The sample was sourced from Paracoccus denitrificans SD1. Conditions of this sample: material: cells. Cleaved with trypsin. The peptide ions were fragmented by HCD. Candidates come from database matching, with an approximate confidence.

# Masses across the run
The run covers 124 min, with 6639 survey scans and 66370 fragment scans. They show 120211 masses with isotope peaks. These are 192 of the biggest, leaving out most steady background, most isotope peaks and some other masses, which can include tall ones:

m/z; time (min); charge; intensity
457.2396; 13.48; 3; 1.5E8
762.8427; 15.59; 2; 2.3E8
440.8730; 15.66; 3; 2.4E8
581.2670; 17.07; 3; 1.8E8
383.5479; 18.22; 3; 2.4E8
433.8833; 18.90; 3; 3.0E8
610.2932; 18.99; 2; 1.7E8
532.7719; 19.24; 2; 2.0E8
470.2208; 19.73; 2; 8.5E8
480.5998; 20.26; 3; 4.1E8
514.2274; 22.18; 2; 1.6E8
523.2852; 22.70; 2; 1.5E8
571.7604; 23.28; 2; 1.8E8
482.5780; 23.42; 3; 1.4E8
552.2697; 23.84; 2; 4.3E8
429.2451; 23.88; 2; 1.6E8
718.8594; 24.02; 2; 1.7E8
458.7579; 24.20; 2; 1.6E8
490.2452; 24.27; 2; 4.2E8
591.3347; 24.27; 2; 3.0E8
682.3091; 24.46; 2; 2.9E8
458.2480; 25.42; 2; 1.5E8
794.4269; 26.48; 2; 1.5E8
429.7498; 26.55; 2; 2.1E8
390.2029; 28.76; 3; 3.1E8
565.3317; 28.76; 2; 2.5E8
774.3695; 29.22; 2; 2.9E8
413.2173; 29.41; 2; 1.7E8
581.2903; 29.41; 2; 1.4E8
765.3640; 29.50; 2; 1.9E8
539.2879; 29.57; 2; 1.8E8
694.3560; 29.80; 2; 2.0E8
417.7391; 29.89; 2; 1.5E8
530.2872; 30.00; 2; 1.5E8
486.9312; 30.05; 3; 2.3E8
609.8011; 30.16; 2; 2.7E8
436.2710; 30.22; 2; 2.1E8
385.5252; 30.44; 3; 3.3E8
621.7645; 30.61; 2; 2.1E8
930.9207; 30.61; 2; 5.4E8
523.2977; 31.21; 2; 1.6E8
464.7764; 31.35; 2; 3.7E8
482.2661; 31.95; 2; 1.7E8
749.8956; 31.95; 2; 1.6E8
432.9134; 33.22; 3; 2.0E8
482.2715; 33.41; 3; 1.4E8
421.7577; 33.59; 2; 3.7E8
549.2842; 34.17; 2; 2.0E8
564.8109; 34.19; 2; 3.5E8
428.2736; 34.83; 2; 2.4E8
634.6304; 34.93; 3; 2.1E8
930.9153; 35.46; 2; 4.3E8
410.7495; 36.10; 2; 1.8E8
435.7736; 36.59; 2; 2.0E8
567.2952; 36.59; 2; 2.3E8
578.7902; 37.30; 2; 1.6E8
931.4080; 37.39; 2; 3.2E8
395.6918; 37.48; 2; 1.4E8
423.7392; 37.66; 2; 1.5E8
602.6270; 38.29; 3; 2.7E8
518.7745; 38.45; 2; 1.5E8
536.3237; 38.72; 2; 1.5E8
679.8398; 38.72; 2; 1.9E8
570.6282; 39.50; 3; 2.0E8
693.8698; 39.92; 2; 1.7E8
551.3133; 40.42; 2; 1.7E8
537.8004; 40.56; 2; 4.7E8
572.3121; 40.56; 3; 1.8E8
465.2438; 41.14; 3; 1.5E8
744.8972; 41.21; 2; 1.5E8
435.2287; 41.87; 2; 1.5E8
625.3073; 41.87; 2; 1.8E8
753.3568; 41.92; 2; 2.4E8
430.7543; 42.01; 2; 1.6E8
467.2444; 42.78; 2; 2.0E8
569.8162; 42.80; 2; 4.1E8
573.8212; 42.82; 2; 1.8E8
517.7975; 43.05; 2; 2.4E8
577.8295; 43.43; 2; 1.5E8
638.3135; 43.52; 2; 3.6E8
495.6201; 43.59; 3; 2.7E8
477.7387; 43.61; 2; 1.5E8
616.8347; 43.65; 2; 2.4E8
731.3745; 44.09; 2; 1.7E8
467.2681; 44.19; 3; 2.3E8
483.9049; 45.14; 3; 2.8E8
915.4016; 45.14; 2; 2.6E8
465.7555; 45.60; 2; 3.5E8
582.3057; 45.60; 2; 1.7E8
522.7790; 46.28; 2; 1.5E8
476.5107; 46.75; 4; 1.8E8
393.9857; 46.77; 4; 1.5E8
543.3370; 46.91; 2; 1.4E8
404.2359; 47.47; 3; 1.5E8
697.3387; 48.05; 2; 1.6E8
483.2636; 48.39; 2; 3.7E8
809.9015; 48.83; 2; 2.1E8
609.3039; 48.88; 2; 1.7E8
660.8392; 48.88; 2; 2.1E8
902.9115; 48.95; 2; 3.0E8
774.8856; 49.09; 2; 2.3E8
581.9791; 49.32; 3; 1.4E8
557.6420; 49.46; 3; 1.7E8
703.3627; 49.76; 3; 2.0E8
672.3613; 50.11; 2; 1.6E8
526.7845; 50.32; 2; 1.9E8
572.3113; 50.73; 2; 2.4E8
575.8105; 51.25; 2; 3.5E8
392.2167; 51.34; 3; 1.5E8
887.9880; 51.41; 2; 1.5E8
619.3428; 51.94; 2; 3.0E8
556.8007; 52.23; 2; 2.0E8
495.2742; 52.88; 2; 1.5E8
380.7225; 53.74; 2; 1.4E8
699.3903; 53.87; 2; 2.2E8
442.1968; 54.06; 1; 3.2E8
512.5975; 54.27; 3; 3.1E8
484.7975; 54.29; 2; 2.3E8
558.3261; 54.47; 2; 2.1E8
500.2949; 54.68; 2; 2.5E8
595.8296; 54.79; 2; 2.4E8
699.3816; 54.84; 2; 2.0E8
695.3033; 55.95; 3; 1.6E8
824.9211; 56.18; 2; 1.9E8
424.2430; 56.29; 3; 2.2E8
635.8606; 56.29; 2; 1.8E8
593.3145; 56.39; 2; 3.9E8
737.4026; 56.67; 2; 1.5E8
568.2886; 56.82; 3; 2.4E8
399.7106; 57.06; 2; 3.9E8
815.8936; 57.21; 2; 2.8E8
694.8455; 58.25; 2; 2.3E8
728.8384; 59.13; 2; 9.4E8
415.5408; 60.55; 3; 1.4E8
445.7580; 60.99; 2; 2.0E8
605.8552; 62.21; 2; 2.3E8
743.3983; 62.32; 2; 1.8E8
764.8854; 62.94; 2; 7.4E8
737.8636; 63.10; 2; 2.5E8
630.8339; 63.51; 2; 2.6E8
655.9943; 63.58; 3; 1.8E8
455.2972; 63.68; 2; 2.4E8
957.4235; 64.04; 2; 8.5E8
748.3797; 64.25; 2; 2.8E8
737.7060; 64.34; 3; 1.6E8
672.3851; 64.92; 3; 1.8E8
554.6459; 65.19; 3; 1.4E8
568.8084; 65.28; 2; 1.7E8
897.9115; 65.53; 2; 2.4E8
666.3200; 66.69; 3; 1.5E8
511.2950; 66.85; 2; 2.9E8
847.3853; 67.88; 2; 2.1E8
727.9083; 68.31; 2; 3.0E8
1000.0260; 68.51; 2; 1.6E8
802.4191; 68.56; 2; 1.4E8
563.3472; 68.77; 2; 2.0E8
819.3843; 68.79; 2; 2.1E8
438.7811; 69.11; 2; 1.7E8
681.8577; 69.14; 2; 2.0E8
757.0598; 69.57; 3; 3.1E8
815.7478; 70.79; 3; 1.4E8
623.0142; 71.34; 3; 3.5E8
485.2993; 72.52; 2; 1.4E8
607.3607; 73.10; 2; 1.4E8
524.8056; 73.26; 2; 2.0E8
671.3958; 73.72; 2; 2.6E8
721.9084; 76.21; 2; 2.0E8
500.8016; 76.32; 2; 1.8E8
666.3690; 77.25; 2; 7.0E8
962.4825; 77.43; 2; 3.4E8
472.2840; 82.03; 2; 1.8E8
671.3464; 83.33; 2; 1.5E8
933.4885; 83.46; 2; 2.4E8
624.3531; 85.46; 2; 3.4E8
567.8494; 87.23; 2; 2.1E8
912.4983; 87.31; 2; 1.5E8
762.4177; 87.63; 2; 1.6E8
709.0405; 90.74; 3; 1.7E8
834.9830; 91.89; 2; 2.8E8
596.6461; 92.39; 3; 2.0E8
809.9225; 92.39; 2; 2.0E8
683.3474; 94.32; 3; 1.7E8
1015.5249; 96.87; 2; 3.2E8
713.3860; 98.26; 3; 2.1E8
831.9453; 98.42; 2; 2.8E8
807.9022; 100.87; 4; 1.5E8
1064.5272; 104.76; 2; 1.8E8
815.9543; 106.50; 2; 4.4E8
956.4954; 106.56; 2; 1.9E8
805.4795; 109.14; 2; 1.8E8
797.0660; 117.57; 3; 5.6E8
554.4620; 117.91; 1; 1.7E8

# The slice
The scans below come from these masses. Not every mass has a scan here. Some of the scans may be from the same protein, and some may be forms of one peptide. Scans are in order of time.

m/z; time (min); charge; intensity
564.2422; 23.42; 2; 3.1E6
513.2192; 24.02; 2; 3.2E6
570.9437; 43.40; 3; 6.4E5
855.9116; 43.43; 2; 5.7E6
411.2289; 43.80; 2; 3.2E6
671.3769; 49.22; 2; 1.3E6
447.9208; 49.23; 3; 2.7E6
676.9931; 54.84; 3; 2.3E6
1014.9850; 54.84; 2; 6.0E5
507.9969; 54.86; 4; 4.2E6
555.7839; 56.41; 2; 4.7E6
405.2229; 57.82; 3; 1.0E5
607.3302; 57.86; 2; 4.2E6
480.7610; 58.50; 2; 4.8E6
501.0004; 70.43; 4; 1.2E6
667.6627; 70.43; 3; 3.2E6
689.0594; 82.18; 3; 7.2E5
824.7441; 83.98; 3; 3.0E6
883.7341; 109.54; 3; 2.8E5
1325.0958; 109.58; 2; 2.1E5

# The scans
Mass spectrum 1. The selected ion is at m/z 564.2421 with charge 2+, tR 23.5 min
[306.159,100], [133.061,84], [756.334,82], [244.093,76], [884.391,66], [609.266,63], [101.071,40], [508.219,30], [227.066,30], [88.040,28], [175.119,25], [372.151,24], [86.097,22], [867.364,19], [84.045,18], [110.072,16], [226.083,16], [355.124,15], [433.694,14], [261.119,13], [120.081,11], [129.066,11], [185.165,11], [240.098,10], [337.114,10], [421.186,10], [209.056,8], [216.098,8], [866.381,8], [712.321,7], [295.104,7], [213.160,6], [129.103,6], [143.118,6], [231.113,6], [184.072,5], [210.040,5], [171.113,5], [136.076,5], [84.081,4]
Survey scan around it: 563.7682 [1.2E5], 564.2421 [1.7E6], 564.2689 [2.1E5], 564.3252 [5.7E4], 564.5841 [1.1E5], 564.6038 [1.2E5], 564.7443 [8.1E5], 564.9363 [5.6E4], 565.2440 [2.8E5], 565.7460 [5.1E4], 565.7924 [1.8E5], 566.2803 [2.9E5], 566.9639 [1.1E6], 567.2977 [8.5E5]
Fragment matches: y1 = 175.12; y2 = 306.16; y3 = 421.19; y4 = 508.22; y5 = 609.27; y6 = 756.33; y7 = 884.39; b2 = 244.09; b3 = 372.15; y7-H2O = 866.38; y7-NH3 = 867.36; y7-H2O 2+ = 433.69; b2-H2O = 226.08; b2-NH3 = 227.07; b3-NH3 = 355.12; a1 = 88.04; a2 = 216.10; imm. Q-NH3 = 84.05; imm. Q = 101.07; imm. F = 120.08
Candidates:
1. DQQFTSDMR	confident

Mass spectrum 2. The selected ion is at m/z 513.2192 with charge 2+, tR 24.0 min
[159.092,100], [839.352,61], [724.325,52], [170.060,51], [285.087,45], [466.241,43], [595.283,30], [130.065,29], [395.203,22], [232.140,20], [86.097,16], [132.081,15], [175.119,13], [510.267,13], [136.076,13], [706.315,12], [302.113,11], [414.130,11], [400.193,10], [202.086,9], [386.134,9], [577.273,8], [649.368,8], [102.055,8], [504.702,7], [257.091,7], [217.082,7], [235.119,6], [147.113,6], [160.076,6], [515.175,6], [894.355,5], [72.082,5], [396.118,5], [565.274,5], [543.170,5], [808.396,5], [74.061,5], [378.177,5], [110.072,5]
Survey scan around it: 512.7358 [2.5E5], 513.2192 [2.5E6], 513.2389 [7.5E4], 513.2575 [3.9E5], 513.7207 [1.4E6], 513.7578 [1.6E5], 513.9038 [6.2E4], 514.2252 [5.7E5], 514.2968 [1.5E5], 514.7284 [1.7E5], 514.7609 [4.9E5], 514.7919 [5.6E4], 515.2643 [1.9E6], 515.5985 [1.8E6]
Fragment matches: y1 = 175.12; y2 = 232.14; y3 = 395.20; y4 = 466.24; y5 = 595.28; y6 = 724.33; y7 = 839.35; b2 = 302.11; y3-NH3 = 378.18; y5-H2O = 577.27; y6-H2O = 706.32; parent-NH3 2+ = 504.70; imm. E = 102.06; imm. Y = 136.08; imm. W = 159.09
Candidates:
1. WDEEAYGR	confident

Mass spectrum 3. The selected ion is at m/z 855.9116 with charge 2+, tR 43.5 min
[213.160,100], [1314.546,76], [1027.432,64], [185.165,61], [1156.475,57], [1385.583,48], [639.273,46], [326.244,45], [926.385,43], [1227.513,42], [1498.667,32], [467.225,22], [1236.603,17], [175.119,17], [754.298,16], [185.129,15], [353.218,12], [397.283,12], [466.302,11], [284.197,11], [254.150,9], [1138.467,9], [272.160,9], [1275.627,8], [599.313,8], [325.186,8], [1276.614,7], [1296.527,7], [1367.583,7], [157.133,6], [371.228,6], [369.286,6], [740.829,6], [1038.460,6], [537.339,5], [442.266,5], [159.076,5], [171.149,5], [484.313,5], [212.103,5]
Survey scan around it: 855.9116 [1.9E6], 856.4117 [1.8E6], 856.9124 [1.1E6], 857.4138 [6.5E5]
Fragment matches: y1 = 175.12; y3 = 467.23; y5 = 639.27; y6 = 754.30; y8 = 926.39; y9 = 1027.43; y10 = 1156.48; y11 = 1227.51; y12 = 1314.55; y13 = 1385.58; y14 = 1498.67; b2 = 213.16; b3 = 326.24; b4 = 397.28; b5 = 484.31; y10-H2O = 1138.47; y12-H2O = 1296.53; y13-H2O = 1367.58; y14-H2O 2+ = 740.83; b5-H2O = 466.30; b6-H2O = 537.34; a2 = 185.17; a4 = 369.29; int(LA-CO) = 157.13; int(AS) = 159.08; int(LA) = 185.13; int(LAS-H2O) = 254.15; int(LAS) = 272.16; int(VLA) = 284.20; int(VLAS) = 371.23
Candidates:
1. LVLASAETATDGDYER	confident

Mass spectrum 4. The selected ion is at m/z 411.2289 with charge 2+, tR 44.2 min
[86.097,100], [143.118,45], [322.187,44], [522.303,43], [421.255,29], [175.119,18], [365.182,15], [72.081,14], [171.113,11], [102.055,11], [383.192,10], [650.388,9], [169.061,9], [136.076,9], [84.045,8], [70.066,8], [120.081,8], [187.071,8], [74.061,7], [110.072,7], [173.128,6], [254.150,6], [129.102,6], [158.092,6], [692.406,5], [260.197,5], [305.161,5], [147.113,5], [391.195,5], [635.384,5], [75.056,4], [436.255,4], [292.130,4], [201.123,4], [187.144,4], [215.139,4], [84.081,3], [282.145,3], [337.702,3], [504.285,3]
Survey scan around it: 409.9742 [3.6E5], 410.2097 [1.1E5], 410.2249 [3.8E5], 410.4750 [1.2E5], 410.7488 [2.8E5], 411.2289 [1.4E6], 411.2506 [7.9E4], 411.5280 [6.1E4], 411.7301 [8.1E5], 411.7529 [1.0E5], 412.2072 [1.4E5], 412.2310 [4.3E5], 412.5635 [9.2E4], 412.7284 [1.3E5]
Fragment matches: y1 = 175.12; y2 = 322.19; y3 = 421.26; y4 = 522.30; y5 = 635.38; y6 = 692.41; b2 = 187.07; y1-NH3 = 158.09; y2-NH3 = 305.16; y6-H2O 2+ = 337.70; b2-H2O = 169.06; b3-H2O = 282.15; b4-H2O = 383.19; a1 = 102.06; int(GL-CO) = 143.12; int(GL) = 171.11; int(TV-CO) = 173.13; int(LT-CO) = 187.14; int(TV) = 201.12; int(LT) = 215.14; imm. V = 72.08; imm. T = 74.06; imm. E-H2O = 84.05; imm. L/I = 86.10; imm. F = 120.08
Candidates:
1. EGLTVFR	confident

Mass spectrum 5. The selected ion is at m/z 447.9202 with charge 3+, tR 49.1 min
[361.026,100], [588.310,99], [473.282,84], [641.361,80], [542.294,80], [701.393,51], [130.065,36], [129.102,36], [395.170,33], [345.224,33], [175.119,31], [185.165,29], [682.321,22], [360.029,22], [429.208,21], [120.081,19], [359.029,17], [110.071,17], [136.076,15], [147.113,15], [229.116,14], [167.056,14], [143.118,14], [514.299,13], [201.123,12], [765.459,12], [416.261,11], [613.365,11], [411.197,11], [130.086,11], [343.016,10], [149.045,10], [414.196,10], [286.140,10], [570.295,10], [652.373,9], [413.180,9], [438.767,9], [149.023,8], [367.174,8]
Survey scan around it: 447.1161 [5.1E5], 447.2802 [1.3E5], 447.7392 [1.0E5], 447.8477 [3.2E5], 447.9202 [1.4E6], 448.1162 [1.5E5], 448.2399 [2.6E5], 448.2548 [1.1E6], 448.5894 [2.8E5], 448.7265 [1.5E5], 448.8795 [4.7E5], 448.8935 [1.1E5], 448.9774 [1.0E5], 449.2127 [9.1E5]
Fragment matches: y1 = 175.12; y3 = 345.22; y4 = 416.26; y5 = 473.28; y6 = 588.31; y7 = 701.39; b5 = 429.21; b6 = 542.29; b7 = 641.36; y6-H2O = 570.30; b3-H2O 2+ = 120.08; b5-H2O = 411.20; a6 = 514.30; a7 = 613.37; int(DL-CO) = 201.12; int(DL) = 229.12; int(GDL) = 286.14
Candidates:
1. KGAGDLVLDGAGLR	confident

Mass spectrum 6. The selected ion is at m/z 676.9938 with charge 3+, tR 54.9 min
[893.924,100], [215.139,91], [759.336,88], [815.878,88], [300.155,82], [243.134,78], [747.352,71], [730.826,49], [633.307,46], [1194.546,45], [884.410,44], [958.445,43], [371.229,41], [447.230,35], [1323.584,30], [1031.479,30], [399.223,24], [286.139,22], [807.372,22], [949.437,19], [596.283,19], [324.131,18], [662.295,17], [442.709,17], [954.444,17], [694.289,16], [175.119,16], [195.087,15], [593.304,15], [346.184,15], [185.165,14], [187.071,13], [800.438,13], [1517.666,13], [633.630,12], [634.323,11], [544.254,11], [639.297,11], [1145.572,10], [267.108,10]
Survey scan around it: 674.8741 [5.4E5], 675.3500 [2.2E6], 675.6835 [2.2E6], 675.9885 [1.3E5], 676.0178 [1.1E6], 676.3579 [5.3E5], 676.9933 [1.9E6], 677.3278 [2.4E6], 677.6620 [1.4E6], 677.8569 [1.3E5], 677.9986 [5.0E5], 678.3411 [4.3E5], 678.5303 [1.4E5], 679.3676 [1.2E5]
Fragment matches: y1 = 175.12; y3 = 346.18; y4 = 447.23; y5 = 633.31; y6 = 747.35; y7 = 884.41; y7 2+ = 442.71; y8 = 1031.48; y9 = 1194.55; y10 = 1323.58; y10 2+ = 662.30; y11 2+ = 730.83; y12 = 1517.67; y12 2+ = 759.34; y13 2+ = 815.88; y15 2+ = 893.92; y15 3+ = 596.28; y16 2+ = 958.45; y16 3+ = 639.30; b2 = 243.13; b3 = 300.16; b4 = 399.22; y13-NH3 2+ = 807.37; y16-H2O 2+ = 949.44; a2 = 215.14; a4 = 371.23; int(EG) = 187.07; int(GH) = 195.09; int(HE) = 267.11; int(EGV) = 286.14; int(GHE) = 324.13
Candidates:
1. IEGVIGHEYFHNWTGNR	confident

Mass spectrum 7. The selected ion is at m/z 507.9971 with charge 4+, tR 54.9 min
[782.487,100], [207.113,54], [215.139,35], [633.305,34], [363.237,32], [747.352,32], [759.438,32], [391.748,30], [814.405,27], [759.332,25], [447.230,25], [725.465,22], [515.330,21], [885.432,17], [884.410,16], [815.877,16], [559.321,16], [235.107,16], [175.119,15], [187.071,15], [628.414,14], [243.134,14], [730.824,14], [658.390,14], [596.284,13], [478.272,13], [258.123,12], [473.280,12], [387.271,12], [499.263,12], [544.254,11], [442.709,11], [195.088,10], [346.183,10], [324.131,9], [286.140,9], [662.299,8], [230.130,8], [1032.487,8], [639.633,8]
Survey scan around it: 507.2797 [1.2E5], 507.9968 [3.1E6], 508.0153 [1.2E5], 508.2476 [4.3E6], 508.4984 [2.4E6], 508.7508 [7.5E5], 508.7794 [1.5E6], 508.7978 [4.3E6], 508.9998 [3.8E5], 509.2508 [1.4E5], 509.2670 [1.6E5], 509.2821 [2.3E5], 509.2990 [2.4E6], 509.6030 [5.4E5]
Same neutral mass as scan 6, in a different charge state and at about the same time. The peaks in common include that scan's y6, y7, y7 2+, y10 2+, y11 2+, y12 2+, y13 2+ and y15 3+.
Fragment matches: y1 = 175.12; y3 = 346.18; y4 = 447.23; y5 = 633.31; y6 = 747.35; y7 = 884.41; y7 2+ = 442.71; y10 2+ = 662.30; y11 2+ = 730.82; y12 2+ = 759.33; y13 2+ = 815.88; y13 3+ = 544.25; y15 3+ = 596.28; b2 = 243.13; a2 = 215.14; int(EGV) = 286.14; int(GHE) = 324.13
Candidates:
1. IEGVIGHEYFHNWTGNR	confident
Likely interfering peptide: AYGPLQVIR [z=2] - b2 = 235.11; y3 = 387.27; y4 = 515.33; y5 = 628.41; y6 = 725.47; y7 = 782.49

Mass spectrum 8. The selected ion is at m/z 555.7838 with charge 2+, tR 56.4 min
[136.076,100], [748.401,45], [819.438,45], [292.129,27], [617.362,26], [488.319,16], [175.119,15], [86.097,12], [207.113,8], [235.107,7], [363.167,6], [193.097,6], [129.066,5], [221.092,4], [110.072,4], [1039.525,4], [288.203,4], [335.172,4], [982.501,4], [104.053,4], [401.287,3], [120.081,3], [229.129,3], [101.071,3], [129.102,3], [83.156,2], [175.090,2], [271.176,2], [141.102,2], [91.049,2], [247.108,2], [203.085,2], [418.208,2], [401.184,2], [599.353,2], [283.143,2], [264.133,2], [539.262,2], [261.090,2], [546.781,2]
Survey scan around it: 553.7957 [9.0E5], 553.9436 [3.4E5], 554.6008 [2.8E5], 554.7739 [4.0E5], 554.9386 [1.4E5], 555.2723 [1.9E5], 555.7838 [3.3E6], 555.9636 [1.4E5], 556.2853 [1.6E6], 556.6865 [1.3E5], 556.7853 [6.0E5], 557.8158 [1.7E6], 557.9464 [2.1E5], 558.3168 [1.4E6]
Fragment matches: y1 = 175.12; y2 = 288.20; y3 = 401.29; y4 = 488.32; y5 = 617.36; y6 = 748.40; y7 = 819.44; y8 = 982.50; y9 = 1039.53; b2 = 129.07; b3 = 292.13; b4 = 363.17; y2-NH3 = 271.18; y5-H2O = 599.35; a2 = 101.07; a3 = 264.13; a4 = 335.17; parent-H2O 2+ = 546.78; int(AM-CO) = 175.09; int(GY-CO) = 193.10; int(AM) = 203.09; int(YA-CO) = 207.11; int(GY) = 221.09; int(YA) = 235.11; int(ME) = 261.09; imm. L/I = 86.10; imm. M = 104.05; imm. Y = 136.08
Candidates:
1. AGYAMESLIR	confident

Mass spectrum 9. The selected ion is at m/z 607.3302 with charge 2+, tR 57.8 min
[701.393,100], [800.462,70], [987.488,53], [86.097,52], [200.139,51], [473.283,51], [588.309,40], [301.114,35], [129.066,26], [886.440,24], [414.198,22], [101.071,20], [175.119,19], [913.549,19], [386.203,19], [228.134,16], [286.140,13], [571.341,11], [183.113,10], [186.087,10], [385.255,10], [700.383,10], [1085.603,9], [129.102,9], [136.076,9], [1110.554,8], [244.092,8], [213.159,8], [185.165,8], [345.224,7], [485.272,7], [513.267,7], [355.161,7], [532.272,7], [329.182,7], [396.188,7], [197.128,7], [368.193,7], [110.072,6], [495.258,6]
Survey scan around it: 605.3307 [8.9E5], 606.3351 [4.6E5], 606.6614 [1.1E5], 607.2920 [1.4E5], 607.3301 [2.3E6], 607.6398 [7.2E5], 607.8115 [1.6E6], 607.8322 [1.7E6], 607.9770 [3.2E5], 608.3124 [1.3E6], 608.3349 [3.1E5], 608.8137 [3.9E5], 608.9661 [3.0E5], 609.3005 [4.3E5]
Compared with scan 5, this peptide measures about 128.09 Da lighter. Recurring here: scan 5's y1, y3, y5, y6 and y7. Moved by the same mass: that scan's b5 to 301.11 (b4 here), b6 to 414.20 (b5 here), b7 to 513.27 (b6 here).
Fragment matches: y1 = 175.12; y3 = 345.22; y5 = 473.28; y6 = 588.31; y7 = 701.39; y8 = 800.46; y9 = 913.55; y11 = 1085.60; b2 = 129.07; b3 = 186.09; b4 = 301.11; b5 = 414.20; b6 = 513.27; b5-H2O = 396.19; b6-H2O = 495.26; a2 = 101.07; a6 = 485.27; int(LV-CO) = 185.17; int(LV) = 213.16; int(AGD) = 244.09; int(GDL) = 286.14; imm. L/I = 86.10
Candidates:
1. GAGDLVLDGAGLR	confident
Likely interfering peptide: NLTGEEWPLR [z=2] - b2 = 228.13; b3 = 329.18; y3 = 385.26; b4 = 386.20; y7 = 886.44; y8 = 987.49

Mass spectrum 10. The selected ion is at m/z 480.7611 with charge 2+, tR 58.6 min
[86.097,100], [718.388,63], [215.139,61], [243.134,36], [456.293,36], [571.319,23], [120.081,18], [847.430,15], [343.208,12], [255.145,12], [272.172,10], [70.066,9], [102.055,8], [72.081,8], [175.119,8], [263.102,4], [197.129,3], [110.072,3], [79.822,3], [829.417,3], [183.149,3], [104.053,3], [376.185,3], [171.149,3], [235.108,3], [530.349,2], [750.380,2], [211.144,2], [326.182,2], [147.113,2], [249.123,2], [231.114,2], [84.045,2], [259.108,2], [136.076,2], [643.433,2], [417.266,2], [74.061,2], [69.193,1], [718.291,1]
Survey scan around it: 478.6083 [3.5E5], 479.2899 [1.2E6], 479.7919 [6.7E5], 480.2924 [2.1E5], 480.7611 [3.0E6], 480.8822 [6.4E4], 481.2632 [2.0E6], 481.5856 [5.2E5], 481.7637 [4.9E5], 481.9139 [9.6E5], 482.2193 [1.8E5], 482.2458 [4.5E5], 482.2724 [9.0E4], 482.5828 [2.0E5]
Fragment matches: y1 = 175.12; y2 = 272.17; y3 = 343.21; y4 = 456.29; y5 = 571.32; y6 = 718.39; y7 = 847.43; b2 = 243.13; y2-NH3 = 255.15; y3-NH3 = 326.18; y7-H2O = 829.42; a2 = 215.14; int(FD-CO) = 235.11; int(FD) = 263.10; int(FDL) = 376.19; imm. P = 70.07; imm. E-H2O = 84.05; imm. L/I = 86.10; imm. E = 102.06; imm. F = 120.08
Candidates:
1. LEFDLAPR	confident

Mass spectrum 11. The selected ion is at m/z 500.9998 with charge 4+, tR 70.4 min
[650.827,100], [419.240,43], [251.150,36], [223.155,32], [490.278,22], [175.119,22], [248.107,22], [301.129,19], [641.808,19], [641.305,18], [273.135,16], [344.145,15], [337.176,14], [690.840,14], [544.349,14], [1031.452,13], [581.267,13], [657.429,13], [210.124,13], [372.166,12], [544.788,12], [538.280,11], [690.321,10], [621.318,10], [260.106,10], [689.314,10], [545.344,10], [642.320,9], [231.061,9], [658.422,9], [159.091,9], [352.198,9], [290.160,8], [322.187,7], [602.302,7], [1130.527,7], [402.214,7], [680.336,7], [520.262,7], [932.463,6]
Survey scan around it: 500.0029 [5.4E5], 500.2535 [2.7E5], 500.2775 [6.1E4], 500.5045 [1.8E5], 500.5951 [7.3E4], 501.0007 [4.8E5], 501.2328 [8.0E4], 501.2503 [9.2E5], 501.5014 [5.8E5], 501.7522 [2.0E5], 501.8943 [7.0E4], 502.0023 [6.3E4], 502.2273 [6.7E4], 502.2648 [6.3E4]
Fragment matches: y1 = 175.12; y2 = 322.19; y3 = 419.24; y3 2+ = 210.12; y4 = 490.28; y5 = 621.32; y8 = 932.46; y9 2+ = 544.79; y10 2+ = 602.30; y11 2+ = 650.83; b2 = 251.15; b3 = 352.20; b4 = 538.28; b10 2+ = 641.31; b11 2+ = 690.84; y3-NH3 = 402.21; y11-NH3 2+ = 642.32; b4-H2O = 520.26; a2 = 223.16; int(PDRPD) = 581.27; int(PDRPDV) = 680.34; imm. W = 159.09; b10 2+ isotope = 641.81
Candidates:
1. HITWYPDRPDVMAPFR	confident

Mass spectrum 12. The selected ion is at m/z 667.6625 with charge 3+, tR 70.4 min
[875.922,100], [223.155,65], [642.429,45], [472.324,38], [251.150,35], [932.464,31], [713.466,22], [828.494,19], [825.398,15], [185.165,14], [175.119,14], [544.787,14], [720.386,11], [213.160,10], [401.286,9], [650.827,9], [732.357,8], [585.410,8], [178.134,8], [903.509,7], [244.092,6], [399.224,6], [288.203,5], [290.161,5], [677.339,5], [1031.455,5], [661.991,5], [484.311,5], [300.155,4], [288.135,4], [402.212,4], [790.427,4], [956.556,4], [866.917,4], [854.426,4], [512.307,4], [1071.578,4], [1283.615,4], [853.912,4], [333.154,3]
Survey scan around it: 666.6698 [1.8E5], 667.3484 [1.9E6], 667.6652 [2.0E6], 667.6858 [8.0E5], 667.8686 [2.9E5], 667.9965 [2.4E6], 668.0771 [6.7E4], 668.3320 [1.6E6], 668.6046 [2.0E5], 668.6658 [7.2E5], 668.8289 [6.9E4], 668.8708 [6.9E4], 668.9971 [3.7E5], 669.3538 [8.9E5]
The same neutral mass as scan 11, at another charge and at about the same time. The peaks in common include that scan's b2, y1, y8, y9 2+ and y11 2+.
Fragment matches: y1 = 175.12; y6 = 720.39; y8 = 932.46; y9 2+ = 544.79; y11 2+ = 650.83; y12 2+ = 732.36; y13 2+ = 825.40; y14 2+ = 875.92; b2 = 251.15; y3-NH3 = 402.21; y11-NH3 = 1283.62; y14-H2O 2+ = 866.92; a2 = 223.16; parent-NH3 3+ = 661.99; int(TW) = 288.14
Candidates:
1. HITWYPDRPDVMAPFR	confident

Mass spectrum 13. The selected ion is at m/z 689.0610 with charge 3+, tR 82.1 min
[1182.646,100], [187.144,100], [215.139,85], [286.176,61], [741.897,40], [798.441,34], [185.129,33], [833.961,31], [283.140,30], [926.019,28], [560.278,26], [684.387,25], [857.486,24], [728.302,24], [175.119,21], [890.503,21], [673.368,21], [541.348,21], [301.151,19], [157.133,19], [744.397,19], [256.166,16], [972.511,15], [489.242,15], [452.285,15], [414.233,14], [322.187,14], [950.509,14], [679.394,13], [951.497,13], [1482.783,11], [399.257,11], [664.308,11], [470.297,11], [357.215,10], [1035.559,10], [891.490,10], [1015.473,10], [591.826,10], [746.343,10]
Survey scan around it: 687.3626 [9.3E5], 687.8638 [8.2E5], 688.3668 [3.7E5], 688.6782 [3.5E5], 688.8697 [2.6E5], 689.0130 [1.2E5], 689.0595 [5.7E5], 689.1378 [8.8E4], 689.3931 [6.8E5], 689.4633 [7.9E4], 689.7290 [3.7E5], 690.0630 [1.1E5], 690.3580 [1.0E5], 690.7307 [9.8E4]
Fragment matches: y1 = 175.12; y4 = 489.24; y5 = 560.28; y6 = 673.37; y7 = 744.40; y8 = 857.49; y9 = 972.51; y11 = 1182.65; y11 2+ = 591.83; y13 2+ = 684.39; y14 = 1482.78; y14 2+ = 741.90; y15 2+ = 798.44; y16 2+ = 833.96; y17 2+ = 890.50; y18 2+ = 926.02; b2 = 215.14; b3 = 286.18; b4 = 399.26; b5 = 470.30; b5-H2O = 452.29; a2 = 187.14; int(LA-CO) = 157.13; int(LA) = 185.13; int(ALA) = 256.17; int(DGK) = 301.15; int(IDGK) = 414.23
Candidates:
1. TLALAIDGKPLDLALAQGER	confident

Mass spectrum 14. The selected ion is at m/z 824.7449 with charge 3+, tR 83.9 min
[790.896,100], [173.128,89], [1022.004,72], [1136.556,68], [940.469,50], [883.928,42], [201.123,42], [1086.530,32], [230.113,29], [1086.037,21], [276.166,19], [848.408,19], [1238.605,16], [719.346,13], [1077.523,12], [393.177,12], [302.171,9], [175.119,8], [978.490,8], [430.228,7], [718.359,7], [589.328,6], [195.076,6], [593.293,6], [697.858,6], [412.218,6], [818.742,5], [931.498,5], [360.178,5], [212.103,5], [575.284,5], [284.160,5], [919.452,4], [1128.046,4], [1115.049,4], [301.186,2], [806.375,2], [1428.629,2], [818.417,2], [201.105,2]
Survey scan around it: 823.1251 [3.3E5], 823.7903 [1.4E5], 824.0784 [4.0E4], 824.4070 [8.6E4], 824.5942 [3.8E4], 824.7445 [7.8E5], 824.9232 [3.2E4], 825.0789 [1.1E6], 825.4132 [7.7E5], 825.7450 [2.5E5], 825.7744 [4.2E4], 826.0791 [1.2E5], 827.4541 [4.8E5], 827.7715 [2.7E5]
Fragment matches: y1 = 175.12; y2 = 276.17; y5 = 589.33; y8 = 978.49; y10 = 1238.61; y11 2+ = 697.86; y12 2+ = 790.90; y13 2+ = 848.41; y14 2+ = 883.93; y15 2+ = 940.47; y16 2+ = 1022.00; y17 2+ = 1086.04; y18 2+ = 1136.56; b2 = 201.12; b3 = 302.17; b4 = 430.23; b5 = 593.29; y4-NH3 2+ = 230.11; y17-NH3 2+ = 1077.52; y18-NH3 2+ = 1128.05; b3-H2O = 284.16; b4-H2O = 412.22; b5-H2O = 575.28; a2 = 173.13; parent-H2O 3+ = 818.74; int(TQY) = 393.18; y17 2+ isotope = 1086.53
Candidates:
1. TVTQYLADWRPYPYEIAETR	confident

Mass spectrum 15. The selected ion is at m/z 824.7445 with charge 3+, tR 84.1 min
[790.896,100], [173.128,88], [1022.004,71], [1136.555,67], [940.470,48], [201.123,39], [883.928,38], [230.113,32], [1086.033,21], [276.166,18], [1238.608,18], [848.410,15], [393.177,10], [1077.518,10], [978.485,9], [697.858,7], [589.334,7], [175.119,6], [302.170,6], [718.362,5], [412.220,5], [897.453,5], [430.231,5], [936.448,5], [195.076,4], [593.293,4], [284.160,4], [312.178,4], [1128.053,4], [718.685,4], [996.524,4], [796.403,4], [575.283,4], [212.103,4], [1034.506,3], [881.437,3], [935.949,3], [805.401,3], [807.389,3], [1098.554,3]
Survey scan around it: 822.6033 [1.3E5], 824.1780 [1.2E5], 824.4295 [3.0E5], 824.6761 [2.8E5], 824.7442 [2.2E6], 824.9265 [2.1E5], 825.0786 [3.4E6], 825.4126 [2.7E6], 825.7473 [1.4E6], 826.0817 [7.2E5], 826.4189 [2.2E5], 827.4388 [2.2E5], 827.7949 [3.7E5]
The same precursor as scan 14 and at about the same time. Recurring here: that scan's y11 2+, y12 2+, y13 2+, y14 2+, y15 2+, y16 2+, y17 2+ and y18 2+.
Fragment matches: y1 = 175.12; y2 = 276.17; y5 = 589.33; y7 = 881.44; y8 = 978.49; y10 = 1238.61; y11 2+ = 697.86; y12 2+ = 790.90; y13 2+ = 848.41; y14 2+ = 883.93; y15 2+ = 940.47; y16 2+ = 1022.00; y17 2+ = 1086.03; y18 2+ = 1136.56; b2 = 201.12; b3 = 302.17; b4 = 430.23; b5 = 593.29; b13 2+ = 796.40; b17 2+ = 1034.51; y4-NH3 2+ = 230.11; y17-NH3 2+ = 1077.52; b3-H2O = 284.16; b4-H2O = 412.22; b5-H2O = 575.28; a2 = 173.13; int(TQY) = 393.18
Candidates:
1. TVTQYLADWRPYPYEIAETR	confident

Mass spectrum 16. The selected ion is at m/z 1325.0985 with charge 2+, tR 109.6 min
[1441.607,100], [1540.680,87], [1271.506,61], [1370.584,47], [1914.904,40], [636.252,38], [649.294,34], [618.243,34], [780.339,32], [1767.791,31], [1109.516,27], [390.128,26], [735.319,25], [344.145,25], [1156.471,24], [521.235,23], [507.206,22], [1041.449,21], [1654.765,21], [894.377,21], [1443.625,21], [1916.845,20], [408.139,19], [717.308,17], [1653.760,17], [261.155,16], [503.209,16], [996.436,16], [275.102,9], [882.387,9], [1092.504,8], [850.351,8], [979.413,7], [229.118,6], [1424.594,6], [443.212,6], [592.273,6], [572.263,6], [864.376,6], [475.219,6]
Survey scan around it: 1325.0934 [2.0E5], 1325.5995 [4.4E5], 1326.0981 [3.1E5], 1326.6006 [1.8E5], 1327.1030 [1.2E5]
Fragment matches: y2 = 261.16; y5 = 592.27; y6 = 649.29; y7 = 780.34; y8 = 894.38; y9 = 1041.45; y10 = 1156.47; y11 = 1271.51; y12 = 1370.58; y13 = 1441.61; y14 = 1540.68; y15 = 1653.76; y16 = 1767.79; y17 = 1914.90; b3 = 408.14; b5 = 636.25; b6 = 735.32; b7 = 882.39; b8 = 996.44; b9 = 1109.52; y13-NH3 = 1424.59; b2-H2O = 275.10; b3-H2O = 390.13; b4-H2O = 503.21; b5-H2O = 618.24; b6-H2O = 717.31; b7-H2O = 864.38; b8-NH3 = 979.41; b9-NH3 = 1092.50; int(DL) = 229.12; int(DLD) = 344.15; int(DLDV) = 443.21; int(YDLD) = 507.21; y15 isotope = 1654.77
Candidates:
1. EYDLDVFNIVAVDDFNMGAMENK	confident

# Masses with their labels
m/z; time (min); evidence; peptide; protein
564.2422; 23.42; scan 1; DQQFTSDMR; Aminopeptidase N (A1B9C5)
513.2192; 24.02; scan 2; WDEEAYGR; Aminopeptidase N (A1B9C5)
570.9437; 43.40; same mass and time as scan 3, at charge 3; LVLASAETATDGDYER; Aminopeptidase N (A1B9C5)
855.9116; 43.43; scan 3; LVLASAETATDGDYER; Aminopeptidase N (A1B9C5)
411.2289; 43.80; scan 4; EGLTVFR; Aminopeptidase N (A1B9C5)
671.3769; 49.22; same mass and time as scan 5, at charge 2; KGAGDLVLDGAGLR; Aminopeptidase N (A1B9C5)
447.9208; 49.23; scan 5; KGAGDLVLDGAGLR; Aminopeptidase N (A1B9C5)
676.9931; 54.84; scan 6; IEGVIGHEYFHNWTGNR; Aminopeptidase N (A1B9C5)
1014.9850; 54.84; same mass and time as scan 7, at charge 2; IEGVIGHEYFHNWTGNR; Aminopeptidase N (A1B9C5)
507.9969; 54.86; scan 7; IEGVIGHEYFHNWTGNR; Aminopeptidase N (A1B9C5)
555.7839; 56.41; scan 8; AGYAMESLIR; Aminopeptidase N (A1B9C5)
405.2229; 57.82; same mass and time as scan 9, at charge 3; GAGDLVLDGAGLR; Aminopeptidase N (A1B9C5)
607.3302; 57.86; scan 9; GAGDLVLDGAGLR; Aminopeptidase N (A1B9C5)
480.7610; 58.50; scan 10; LEFDLAPR; Aminopeptidase N (A1B9C5)
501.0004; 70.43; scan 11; HITWYPDRPDVMAPFR; Aminopeptidase N (A1B9C5)
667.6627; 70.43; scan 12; HITWYPDRPDVMAPFR; Aminopeptidase N (A1B9C5)
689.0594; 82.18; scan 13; TLALAIDGKPLDLALAQGER; Aminopeptidase N (A1B9C5)
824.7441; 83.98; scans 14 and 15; TVTQYLADWRPYPYEIAETR; Aminopeptidase N (A1B9C5)
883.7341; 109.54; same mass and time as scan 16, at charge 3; EYDLDVFNIVAVDDFNMGAMENK; Aminopeptidase N (A1B9C5)
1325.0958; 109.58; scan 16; EYDLDVFNIVAVDDFNMGAMENK; Aminopeptidase N (A1B9C5)

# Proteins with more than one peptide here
- Scans 1, 2, 3, 4, 5, 6, 7, 8, 9, 10, 11, 12, 13, 14, 15 and 16: 13 peptides of Aminopeptidase N (Pden_4053, A1B9C5). These scans cover residues 2-29, 42-75, 124-139, 212-221, 225-255, 264-296 and 309-324 of its 847 residues.